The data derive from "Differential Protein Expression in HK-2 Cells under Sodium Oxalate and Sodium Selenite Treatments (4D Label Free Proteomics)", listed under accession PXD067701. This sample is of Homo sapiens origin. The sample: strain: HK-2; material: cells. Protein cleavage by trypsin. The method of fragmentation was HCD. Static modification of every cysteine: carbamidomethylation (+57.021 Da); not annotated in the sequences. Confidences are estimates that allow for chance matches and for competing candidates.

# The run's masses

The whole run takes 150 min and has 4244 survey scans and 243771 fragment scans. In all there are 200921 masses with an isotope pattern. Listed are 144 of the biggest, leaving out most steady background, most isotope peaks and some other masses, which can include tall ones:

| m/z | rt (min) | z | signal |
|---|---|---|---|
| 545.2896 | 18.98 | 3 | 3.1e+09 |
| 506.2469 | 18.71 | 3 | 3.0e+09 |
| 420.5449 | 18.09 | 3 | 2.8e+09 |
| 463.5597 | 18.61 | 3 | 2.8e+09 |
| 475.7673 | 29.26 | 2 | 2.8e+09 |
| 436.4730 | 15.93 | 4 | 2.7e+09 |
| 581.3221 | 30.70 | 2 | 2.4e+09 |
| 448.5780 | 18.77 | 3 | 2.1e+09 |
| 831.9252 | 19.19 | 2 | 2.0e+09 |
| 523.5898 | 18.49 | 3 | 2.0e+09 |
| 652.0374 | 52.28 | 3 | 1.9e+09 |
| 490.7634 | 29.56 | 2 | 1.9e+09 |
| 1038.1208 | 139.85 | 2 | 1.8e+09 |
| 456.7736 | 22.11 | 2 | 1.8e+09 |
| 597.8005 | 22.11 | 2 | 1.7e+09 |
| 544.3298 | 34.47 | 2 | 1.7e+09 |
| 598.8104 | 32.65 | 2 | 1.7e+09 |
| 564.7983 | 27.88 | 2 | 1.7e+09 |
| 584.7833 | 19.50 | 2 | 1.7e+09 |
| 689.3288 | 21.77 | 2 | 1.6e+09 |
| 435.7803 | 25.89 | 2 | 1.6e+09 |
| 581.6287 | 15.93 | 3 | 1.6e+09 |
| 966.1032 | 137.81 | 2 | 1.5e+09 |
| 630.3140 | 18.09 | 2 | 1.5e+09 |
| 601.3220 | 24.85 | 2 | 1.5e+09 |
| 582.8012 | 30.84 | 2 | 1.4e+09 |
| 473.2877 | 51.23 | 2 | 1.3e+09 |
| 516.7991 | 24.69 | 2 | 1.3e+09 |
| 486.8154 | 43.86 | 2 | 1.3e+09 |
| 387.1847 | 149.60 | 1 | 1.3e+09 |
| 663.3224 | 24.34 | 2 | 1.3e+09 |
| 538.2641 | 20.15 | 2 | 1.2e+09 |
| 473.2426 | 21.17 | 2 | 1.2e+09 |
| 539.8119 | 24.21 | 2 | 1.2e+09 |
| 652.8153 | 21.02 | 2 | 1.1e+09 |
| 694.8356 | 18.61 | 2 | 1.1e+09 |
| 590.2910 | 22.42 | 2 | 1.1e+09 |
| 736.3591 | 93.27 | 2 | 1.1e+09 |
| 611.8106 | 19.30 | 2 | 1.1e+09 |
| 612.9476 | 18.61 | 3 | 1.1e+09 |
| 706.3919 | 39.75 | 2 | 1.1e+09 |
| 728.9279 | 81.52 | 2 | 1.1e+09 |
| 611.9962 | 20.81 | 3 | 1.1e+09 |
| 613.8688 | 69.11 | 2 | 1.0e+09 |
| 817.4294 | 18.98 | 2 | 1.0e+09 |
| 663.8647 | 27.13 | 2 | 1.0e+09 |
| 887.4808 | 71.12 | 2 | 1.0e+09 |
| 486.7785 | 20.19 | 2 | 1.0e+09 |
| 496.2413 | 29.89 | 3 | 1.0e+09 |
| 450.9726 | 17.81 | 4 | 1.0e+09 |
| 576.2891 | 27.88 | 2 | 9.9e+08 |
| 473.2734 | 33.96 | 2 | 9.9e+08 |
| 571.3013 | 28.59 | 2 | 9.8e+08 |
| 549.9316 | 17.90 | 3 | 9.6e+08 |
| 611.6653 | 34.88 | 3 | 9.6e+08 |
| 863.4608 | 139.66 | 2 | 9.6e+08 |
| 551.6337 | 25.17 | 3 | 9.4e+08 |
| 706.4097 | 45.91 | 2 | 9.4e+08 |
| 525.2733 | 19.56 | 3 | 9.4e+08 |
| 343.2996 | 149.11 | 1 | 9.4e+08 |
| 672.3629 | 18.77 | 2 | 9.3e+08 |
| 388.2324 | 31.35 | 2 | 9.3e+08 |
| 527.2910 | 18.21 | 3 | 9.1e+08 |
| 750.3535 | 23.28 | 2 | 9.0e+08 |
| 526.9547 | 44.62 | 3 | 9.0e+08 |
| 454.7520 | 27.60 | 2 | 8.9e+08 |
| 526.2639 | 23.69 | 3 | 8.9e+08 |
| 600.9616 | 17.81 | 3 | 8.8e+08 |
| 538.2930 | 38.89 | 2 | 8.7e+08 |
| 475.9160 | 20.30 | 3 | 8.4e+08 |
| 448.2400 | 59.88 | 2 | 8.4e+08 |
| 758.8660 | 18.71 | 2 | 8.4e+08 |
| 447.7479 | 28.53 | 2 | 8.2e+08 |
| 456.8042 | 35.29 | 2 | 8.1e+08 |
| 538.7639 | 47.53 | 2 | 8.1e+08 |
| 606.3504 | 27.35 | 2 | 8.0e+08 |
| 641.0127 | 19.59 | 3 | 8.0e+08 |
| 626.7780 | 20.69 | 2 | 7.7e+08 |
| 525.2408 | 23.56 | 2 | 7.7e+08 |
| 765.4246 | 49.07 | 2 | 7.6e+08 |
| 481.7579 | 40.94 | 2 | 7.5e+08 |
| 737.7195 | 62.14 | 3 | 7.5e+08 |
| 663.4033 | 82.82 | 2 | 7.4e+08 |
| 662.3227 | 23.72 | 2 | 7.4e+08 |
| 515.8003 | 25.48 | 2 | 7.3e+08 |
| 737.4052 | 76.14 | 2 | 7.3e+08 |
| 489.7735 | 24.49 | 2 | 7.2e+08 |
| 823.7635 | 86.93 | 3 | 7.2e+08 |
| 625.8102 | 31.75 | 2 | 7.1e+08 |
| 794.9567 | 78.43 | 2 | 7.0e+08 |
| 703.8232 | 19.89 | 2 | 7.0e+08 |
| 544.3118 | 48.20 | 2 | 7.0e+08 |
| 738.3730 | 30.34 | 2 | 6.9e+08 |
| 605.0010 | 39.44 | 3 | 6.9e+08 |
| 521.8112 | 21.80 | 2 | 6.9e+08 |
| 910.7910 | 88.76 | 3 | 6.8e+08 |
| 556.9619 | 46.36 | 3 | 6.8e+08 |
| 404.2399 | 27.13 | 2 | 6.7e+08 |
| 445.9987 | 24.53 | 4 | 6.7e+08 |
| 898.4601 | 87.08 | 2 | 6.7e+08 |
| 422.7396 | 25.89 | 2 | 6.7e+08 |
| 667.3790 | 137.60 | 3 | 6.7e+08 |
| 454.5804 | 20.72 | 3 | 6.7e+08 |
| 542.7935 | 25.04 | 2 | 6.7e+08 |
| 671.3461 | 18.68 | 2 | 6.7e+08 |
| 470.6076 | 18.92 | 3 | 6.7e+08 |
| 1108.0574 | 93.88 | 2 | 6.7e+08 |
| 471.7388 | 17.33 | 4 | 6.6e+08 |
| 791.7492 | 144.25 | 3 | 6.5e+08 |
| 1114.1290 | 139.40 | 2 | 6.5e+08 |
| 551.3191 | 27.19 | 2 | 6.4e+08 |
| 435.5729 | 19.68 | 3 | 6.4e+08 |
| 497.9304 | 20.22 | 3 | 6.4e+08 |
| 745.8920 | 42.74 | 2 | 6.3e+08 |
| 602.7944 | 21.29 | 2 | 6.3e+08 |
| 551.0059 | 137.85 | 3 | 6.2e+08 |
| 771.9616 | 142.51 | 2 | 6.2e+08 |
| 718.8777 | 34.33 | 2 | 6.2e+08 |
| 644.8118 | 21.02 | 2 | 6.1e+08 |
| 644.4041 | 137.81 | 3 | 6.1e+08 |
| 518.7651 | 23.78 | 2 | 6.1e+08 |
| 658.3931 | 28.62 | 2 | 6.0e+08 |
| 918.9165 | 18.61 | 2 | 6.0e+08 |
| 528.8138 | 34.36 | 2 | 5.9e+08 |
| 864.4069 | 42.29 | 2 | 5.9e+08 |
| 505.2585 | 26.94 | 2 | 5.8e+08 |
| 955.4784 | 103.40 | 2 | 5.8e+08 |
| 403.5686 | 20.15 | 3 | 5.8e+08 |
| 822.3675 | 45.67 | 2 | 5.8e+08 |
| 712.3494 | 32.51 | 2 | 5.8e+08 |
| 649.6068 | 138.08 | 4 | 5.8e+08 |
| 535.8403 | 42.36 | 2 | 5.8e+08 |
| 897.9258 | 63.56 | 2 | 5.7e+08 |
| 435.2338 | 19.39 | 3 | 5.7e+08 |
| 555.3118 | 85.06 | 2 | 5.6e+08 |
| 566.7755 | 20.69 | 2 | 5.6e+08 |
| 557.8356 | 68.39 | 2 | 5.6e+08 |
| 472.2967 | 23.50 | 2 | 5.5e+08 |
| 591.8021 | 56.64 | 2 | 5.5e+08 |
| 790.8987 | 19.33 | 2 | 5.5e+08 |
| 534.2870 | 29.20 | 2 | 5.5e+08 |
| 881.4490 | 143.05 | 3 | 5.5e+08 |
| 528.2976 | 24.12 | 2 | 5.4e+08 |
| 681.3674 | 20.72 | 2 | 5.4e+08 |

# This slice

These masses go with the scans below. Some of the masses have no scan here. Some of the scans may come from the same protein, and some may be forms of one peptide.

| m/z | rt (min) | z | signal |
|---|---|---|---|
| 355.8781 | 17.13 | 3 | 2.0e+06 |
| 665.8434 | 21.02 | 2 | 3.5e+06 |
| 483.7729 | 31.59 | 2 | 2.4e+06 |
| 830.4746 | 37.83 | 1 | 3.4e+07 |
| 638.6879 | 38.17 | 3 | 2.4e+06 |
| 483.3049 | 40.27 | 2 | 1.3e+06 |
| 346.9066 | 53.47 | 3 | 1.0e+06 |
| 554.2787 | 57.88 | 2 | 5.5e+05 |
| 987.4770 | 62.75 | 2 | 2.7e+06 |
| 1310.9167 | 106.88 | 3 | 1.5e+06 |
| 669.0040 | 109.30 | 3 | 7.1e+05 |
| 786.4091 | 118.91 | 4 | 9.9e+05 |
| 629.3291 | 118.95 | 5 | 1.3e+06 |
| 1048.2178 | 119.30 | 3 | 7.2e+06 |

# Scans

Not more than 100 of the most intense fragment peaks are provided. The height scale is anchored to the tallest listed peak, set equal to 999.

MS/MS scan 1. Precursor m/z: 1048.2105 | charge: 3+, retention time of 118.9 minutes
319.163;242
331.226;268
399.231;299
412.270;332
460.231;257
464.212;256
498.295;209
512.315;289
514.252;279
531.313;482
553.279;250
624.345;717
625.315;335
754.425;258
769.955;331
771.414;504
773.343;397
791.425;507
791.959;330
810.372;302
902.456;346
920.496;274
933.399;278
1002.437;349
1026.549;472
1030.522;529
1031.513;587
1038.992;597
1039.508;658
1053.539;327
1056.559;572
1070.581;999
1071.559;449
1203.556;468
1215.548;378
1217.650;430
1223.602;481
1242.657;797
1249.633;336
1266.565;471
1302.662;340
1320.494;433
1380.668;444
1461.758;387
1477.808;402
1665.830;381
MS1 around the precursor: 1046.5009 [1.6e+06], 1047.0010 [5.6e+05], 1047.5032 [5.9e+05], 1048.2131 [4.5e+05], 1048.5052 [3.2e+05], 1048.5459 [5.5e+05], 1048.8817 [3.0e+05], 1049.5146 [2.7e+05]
Proposed sequence: VLLDAVCNHLNLVEGDYFGLEFPDHKK, 90%
Source protein: FERM, ARHGEF and pleckstrin domain-containing protein 1 (FARP1, Q9Y4F1)
Peak annotations: 412.270 [y3]; 512.315 [b5]; 624.345 [y5]; 625.315 [b11^2]; 771.414 [b7]; 1053.539 [y9-NH3]; 1070.581 [y9]; 1217.650 [y10]; 1249.633 [b11]; 1380.668 [y11]

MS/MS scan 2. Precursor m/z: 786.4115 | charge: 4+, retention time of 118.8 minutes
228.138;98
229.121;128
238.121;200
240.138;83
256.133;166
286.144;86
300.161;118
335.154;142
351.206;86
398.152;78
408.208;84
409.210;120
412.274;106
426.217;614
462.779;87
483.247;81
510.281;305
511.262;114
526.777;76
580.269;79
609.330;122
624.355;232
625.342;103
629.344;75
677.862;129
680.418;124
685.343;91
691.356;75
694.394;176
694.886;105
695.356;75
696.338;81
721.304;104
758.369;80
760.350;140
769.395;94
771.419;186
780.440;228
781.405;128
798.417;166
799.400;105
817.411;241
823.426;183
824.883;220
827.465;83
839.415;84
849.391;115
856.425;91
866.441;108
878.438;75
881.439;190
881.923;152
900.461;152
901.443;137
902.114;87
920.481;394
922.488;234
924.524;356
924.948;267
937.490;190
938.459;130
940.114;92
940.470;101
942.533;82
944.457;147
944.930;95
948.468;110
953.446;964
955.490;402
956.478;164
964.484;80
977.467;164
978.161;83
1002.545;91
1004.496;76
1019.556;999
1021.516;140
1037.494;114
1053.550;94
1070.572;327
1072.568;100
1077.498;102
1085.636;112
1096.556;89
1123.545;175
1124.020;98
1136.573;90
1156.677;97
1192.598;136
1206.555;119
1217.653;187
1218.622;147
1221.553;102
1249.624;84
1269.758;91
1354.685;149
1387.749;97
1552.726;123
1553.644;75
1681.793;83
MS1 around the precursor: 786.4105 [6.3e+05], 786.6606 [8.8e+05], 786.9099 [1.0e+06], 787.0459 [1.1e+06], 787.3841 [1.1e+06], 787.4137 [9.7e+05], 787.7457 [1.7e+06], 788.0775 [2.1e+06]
Same neutral mass as scan 1, at another charge and at about the same time. Shared peaks include scan 1's b7, b11, y3, y5, y9 and y10.
Proposed sequence: VLLDAVCNHLNLVEGDYFGLEFPDHKK, 90%
Source protein: FERM, ARHGEF and pleckstrin domain-containing protein 1 (FARP1, Q9Y4F1)
Peak annotations: 412.274 [y3]; 526.777 [y9-H2O^2]; 609.330 [y10^2]; 624.355 [y5]; 771.419 [b7]; 881.923 [y15-H2O^2]; 900.461 [y7]; 901.443 [y23^3]; 938.459 [y16-H2O^2]; 977.467 [y25^3]; 1004.496 [y17^2]; 1053.550 [y9-NH3]; 1070.572 [y9]; 1217.653 [y10]; 1249.624 [b11]; 1552.726 [y13]; 1681.793 [y14]

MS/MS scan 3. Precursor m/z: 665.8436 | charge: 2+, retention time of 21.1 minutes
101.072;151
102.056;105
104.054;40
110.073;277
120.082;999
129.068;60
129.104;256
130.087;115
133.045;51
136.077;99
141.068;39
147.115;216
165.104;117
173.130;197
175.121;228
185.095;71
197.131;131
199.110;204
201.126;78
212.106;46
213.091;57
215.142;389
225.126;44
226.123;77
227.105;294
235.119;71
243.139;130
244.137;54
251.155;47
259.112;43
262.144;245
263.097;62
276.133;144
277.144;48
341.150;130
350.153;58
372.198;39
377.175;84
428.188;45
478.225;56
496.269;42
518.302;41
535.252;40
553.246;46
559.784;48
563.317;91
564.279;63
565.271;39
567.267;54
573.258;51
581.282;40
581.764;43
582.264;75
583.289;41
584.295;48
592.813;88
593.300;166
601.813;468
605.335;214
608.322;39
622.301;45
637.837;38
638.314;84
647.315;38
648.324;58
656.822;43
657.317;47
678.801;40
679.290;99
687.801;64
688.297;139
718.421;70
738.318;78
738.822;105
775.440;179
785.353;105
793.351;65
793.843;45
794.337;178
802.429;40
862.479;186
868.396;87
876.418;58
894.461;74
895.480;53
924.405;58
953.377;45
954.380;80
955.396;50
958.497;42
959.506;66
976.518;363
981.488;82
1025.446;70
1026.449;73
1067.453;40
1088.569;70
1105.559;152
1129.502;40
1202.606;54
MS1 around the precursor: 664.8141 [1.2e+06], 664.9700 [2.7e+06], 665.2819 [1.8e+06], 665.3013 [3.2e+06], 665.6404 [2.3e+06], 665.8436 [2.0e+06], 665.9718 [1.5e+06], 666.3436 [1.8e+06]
Proposed sequence: GAPENSGISTLER, 99%
Source protein: FERM, ARHGEF and pleckstrin domain-containing protein 1 (FARP1, Q9Y4F1)
Peak annotations: 101.072 [a2]; 102.056 [Imm-E]; 129.068 [b2]; 175.121 [y1]; 226.123 [b3]; 341.150 [int PEN]; 518.302 [y4]; 592.813 [y11-H2O^2]; 593.300 [y11-NH3^2]; 601.813 [y11^2]; 605.335 [y5]; 718.421 [y6]; 775.440 [y7]; 862.479 [y8]; 958.497 [y9-H2O]; 959.506 [y9-NH3]; 976.518 [y9]; 1105.559 [y10]; 1202.606 [y11]

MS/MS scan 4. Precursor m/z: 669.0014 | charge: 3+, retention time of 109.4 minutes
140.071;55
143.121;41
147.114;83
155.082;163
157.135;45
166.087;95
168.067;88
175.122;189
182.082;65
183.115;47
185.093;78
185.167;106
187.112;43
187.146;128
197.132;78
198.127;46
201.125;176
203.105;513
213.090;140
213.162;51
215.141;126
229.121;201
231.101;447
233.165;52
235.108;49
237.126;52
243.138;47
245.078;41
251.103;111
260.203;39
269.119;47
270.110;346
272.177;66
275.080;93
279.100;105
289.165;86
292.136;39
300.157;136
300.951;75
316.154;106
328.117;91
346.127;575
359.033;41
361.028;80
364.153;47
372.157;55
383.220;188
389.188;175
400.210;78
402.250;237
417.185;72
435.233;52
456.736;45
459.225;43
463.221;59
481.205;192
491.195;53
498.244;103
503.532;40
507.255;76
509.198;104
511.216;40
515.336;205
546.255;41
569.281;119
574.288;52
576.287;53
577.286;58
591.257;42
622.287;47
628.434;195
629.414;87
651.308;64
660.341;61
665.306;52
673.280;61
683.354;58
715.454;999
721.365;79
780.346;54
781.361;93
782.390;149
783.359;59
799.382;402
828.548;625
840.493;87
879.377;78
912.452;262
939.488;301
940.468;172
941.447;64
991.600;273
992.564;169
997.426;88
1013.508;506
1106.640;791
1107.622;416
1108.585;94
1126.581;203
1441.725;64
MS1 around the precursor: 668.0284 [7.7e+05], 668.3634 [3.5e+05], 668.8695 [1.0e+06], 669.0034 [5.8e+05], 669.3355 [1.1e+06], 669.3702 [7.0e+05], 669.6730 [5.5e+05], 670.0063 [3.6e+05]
Proposed sequence: GPDFFTDVITIETADHAR, 99%
Source protein: Major vault protein (MVP, Q14764)
Peak annotations: 155.082 [b2]; 175.122 [y1]; 270.110 [b3]; 316.154 [int TDV]; 364.153 [int FTD]; 383.220 [y3]; 417.185 [b4]; 456.736 [y8^2]; 463.221 [int FTDV]; 498.244 [y4]; 507.255 [y9^2]; 569.281 [y5]; 721.365 [y13^2]; 781.361 [y7-H2O]; 799.382 [y7]; 879.377 [b8]; 912.452 [y8]; 1013.508 [y9]; 1108.585 [y10-H2O]; 1126.581 [y10]; 1441.725 [y13]

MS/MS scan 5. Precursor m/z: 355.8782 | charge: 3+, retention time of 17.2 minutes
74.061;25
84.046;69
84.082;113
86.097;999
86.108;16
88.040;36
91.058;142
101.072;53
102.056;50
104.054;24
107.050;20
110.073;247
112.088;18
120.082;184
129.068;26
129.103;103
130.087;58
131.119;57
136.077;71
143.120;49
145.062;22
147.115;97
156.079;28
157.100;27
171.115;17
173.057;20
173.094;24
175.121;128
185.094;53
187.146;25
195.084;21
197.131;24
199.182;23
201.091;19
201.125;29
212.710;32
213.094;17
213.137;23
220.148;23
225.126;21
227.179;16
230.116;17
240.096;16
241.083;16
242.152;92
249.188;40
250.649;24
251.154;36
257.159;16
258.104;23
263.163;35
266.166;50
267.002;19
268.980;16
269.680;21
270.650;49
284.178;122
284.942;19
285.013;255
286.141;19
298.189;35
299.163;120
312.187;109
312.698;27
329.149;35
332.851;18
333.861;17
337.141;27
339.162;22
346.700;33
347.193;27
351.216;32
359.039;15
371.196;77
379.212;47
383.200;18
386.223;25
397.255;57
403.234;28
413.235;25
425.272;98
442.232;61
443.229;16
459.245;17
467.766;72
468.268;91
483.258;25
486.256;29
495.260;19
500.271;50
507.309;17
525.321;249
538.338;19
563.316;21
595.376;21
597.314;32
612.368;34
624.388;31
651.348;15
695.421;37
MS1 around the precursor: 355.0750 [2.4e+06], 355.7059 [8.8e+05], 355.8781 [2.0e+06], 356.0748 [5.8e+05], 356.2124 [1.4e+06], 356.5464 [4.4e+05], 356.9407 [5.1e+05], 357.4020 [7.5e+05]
Proposed sequence: unassigned

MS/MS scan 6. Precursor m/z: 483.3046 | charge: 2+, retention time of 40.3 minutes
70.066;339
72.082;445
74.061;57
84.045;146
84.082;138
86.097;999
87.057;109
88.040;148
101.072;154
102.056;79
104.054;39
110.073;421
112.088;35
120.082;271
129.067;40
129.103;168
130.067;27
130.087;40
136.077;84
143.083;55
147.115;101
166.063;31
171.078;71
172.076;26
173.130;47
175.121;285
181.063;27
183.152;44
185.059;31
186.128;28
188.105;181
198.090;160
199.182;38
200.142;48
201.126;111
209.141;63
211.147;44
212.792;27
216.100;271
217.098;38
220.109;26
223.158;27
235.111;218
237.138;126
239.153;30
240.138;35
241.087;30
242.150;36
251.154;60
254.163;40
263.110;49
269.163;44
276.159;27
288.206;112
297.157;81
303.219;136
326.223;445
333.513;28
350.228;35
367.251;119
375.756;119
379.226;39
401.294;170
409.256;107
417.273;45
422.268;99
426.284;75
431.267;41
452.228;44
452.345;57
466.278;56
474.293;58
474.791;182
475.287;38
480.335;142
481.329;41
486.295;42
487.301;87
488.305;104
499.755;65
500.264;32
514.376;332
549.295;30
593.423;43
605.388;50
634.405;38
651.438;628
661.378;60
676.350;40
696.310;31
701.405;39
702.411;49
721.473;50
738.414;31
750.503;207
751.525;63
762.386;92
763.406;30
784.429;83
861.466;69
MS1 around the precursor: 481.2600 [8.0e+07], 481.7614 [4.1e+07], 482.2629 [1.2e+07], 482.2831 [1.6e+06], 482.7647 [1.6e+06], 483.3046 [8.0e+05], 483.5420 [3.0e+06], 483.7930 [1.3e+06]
Proposed sequence: NTVHLLIR, 75%; or anything else, 25%
Peak annotations: 72.082 [Imm-V]; 74.061 [Imm-T]; 86.097 [Imm-L/I]; 87.057 [a1]; 110.073 [Imm-H]; 112.088 [Imm-R-NH3]; 173.130 [int TV-CO]; 175.121 [y1]; 188.105 [a2]; 198.090 [b2-H2O]; 201.126 [int TV]; 209.141 [int VH-CO]; 216.100 [b2]; 223.158 [int HL-CO]; 237.138 [int VH]; 251.154 [int HL]; 288.206 [y2]; 297.157 [b3-H2O]; 326.223 [y5^2]; 375.756 [y6^2]; 401.294 [y3]; 417.273 [y7-H2O^2]; 426.284 [y7^2]; 452.228 [b4]; 474.293 [prec-H2O^2]; 474.791 [prec-NH3^2]; 514.376 [y4]; 634.405 [y5-NH3]; 651.438 [y5]; 661.378 [b6-NH3]; 750.503 [y6]

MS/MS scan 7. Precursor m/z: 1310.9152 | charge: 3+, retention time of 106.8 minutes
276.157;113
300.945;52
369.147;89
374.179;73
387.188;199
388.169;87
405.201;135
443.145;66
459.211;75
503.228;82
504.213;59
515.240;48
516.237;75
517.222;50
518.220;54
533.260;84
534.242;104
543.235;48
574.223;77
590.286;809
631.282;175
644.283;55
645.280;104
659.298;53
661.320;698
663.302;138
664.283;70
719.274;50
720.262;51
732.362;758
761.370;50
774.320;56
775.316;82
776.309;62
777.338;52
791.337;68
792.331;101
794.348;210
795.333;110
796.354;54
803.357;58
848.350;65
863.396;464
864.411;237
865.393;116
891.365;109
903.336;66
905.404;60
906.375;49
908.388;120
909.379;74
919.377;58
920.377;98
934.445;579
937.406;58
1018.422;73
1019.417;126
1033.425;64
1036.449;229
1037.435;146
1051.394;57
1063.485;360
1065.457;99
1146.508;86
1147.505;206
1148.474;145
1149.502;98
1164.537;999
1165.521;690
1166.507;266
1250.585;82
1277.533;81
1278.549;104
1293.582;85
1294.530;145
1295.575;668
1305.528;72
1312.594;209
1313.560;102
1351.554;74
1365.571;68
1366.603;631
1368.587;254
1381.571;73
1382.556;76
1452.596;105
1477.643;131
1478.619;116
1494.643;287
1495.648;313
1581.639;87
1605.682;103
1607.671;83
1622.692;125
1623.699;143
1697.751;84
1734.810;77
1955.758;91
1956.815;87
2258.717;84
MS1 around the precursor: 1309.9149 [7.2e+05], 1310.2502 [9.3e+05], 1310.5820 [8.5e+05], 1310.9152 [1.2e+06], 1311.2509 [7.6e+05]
Proposed sequence: QSTSNRDFETEAEDESIYFTPELYDPEDTDEEK picked at isotope +1, 65%; or anything else, 35%
Source protein: Fanconi anemia group J protein (BRIP1, Q9BX63), if the peptide is right
Peak annotations: 276.157 [y2]; 387.188 [y3-H2O]; 388.169 [y3-NH3]; 405.201 [y3]; 518.220 [b5]; 719.274 [y6-NH3]; 905.404 [y15-H2O^2]; 919.377 [b8-NH3]; 920.377 [b8-NH3 isotope]; 1065.457 [b9]; 1148.474 [b10-H2O]; 1149.502 [b10-NH3]; 1166.507 [b10]; 1277.533 [b11-H2O]; 1278.549 [b11-NH3]; 1295.575 [b11]; 1366.603 [b12]; 1382.556 [y23^2]; 1477.643 [b13-H2O]; 1478.619 [b13-NH3]; 1495.648 [b13]; 1697.751 [y28-H2O^2]

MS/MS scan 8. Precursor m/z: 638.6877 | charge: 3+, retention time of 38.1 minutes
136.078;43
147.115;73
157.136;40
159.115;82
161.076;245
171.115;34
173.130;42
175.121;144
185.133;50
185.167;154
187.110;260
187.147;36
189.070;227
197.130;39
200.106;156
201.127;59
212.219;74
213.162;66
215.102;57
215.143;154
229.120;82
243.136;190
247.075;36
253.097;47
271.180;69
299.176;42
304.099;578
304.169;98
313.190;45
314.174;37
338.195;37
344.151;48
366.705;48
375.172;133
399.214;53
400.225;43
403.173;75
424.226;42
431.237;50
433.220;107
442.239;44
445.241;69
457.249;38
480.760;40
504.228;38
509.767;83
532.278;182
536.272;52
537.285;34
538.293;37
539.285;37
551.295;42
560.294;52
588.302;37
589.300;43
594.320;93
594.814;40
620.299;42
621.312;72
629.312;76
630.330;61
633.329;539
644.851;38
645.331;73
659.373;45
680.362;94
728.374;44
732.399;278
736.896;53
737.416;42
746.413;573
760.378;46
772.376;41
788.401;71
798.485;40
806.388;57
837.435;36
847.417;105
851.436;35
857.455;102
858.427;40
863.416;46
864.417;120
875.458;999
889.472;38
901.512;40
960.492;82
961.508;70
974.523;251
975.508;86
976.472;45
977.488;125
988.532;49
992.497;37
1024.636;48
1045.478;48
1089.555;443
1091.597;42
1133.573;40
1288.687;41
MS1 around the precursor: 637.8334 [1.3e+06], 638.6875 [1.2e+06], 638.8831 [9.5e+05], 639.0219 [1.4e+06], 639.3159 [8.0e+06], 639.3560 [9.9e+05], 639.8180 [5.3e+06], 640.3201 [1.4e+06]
Proposed sequence: unassigned

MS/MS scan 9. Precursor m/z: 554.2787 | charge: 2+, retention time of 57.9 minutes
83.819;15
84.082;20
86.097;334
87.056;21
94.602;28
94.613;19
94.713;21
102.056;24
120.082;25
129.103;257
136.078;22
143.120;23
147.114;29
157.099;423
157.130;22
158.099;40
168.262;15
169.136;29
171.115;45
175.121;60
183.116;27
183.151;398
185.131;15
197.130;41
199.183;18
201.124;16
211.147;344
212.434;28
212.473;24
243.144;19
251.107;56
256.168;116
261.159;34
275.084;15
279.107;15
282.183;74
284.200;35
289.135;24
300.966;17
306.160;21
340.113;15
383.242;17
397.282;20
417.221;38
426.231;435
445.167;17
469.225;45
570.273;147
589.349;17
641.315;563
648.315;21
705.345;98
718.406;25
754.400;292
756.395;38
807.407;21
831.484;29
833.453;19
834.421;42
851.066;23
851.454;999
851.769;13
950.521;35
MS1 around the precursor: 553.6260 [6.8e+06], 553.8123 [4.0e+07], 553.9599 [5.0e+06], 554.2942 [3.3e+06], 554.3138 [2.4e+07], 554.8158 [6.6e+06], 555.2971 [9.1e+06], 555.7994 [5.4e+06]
Proposed sequence: no peptide assigned

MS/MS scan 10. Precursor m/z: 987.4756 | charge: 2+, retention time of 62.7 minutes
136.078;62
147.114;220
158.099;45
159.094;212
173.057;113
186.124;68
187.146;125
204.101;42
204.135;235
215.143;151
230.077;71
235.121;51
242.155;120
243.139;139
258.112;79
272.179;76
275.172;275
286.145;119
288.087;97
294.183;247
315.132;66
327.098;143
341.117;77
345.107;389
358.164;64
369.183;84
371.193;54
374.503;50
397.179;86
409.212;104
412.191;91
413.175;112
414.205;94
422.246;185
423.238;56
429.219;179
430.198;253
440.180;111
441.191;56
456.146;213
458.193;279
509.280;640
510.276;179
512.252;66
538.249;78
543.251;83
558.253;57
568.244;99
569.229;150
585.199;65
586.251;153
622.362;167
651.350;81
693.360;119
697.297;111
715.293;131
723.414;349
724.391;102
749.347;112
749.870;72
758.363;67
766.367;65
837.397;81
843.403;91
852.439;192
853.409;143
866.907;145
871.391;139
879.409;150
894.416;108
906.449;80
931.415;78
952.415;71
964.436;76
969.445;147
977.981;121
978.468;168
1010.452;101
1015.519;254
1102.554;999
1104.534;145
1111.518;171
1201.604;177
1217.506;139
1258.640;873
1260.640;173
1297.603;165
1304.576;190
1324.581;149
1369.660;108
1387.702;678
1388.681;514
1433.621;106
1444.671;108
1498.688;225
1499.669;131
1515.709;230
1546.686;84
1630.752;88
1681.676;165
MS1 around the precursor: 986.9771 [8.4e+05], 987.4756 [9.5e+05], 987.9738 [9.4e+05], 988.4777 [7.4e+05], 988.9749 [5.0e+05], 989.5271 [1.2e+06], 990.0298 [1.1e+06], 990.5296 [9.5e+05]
Proposed sequence: TLEGEFSVTMWSSDEKK, 90%
Source protein: Transcriptional repressor protein YY1 (YY1, P25490)
Peak annotations: 147.114 [y1]; 159.094 [Imm-W]; 187.146 [a2]; 215.143 [b2]; 871.391 [y15-H2O^2]; 879.409 [y7]; 978.468 [prec-H2O^2]; 1010.452 [y8]; 1111.518 [y9]; 1297.603 [y11]; 1444.671 [y12]; 1630.752 [y14]; 1681.676 [b15-H2O]
Looks chimeric with: IEWLESHQDADIEDFK, charge 2, m/z 987.97; its peaks: 294.183 [y2]; 538.249 [y4]; 766.367 [y6]; 837.397 [y7]; 1304.576 [y11]; 1324.581 [b11]; 1433.621 [y12]

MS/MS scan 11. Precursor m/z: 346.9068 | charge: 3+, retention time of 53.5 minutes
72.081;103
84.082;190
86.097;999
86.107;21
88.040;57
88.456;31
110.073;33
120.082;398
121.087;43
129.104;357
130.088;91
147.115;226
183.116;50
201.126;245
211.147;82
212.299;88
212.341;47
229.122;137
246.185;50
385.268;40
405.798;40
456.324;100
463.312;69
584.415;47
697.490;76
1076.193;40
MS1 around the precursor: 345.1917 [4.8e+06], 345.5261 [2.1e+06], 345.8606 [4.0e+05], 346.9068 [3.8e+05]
Proposed sequence: LDLLKPIVK, 99%
Source protein: FERM, ARHGEF and pleckstrin domain-containing protein 1 (FARP1, Q9Y4F1)
Peak annotations: 72.081 [Imm-V]; 84.082 [Imm-K-NH3]; 86.097 [Imm-L/I]; 88.040 [Imm-D]; 129.104 [y1-H2O]; 130.088 [y1-NH3]; 147.115 [y1]; 201.126 [a2]; 211.147 [int PI]; 229.122 [b2]; 246.185 [y2]; 405.798 [y7^2]; 456.324 [y4]; 463.312 [y8^2]; 584.415 [y5]; 697.490 [y6]

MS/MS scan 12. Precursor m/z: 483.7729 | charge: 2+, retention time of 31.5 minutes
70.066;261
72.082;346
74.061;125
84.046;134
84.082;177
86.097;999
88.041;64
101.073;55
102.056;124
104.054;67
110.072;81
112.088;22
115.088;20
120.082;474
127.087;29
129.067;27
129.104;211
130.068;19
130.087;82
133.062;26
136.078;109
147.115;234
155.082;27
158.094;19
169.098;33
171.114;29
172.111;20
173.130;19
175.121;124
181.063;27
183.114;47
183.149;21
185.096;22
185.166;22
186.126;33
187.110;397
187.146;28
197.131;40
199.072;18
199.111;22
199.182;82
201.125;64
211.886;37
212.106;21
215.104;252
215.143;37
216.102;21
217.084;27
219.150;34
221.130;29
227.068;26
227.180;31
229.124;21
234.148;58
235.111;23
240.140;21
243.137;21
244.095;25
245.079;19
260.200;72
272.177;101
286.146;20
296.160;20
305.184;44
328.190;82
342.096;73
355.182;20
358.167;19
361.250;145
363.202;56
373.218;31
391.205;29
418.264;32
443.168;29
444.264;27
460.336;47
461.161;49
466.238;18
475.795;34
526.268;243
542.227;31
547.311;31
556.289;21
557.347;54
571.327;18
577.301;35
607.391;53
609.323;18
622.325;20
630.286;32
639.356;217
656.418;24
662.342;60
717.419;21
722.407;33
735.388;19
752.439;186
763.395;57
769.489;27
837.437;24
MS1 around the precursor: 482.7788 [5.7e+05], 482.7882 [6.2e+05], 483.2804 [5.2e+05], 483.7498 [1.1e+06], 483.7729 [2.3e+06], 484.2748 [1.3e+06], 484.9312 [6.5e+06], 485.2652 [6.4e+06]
Proposed sequence: DVLLYTSR, 98%
Source protein: FERM, ARHGEF and pleckstrin domain-containing protein 1 (FARP1, Q9Y4F1)
Peak annotations: 72.082 [Imm-V]; 74.061 [Imm-T]; 86.097 [Imm-L/I]; 88.041 [a1]; 112.088 [Imm-R-NH3]; 136.078 [Imm-Y]; 158.094 [y1-NH3]; 175.121 [y1]; 187.110 [a2]; 199.182 [int LL-CO]; 215.104 [b2]; 227.180 [int LL]; 328.190 [b3]; 363.202 [y3]; 526.268 [y4]; 622.325 [y5-NH3]; 639.356 [y5]; 752.439 [y6]

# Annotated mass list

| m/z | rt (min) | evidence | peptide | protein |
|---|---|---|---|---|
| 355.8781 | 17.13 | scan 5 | unassigned | - |
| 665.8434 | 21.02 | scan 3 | GAPENSGISTLER | FARP1 |
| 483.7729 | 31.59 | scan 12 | DVLLYTSR | FARP1 |
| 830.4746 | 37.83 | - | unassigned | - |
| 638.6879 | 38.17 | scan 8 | unassigned | - |
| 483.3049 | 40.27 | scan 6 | NTVHLLIR (uncertain) | - |
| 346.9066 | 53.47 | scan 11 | LDLLKPIVK | FARP1 |
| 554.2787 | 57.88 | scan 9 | unassigned | - |
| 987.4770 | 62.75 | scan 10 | TLEGEFSVTMWSSDEKK | YY1 |
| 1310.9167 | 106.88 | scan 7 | QSTSNRDFETEAEDESIYFTPELYDPEDTDEEK picked at isotope +1 (uncertain) | BRIP1, if the peptide is right |
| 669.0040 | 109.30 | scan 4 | GPDFFTDVITIETADHAR | MVP |
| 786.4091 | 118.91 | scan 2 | VLLDAVCNHLNLVEGDYFGLEFPDHKK | FARP1 |
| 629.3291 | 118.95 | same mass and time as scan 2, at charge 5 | VLLDAVCNHLNLVEGDYFGLEFPDHKK | FARP1 |
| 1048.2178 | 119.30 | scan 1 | VLLDAVCNHLNLVEGDYFGLEFPDHKK | FARP1 |

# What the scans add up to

- Scans 1, 2, 3, 11 and 12: 4 peptides of FERM, ARHGEF and pleckstrin domain-containing protein 1 (FARP1, Q9Y4F1). These scans cover residues 15-27, 64-90, 95-103 and 784-791 of its 1045 residues.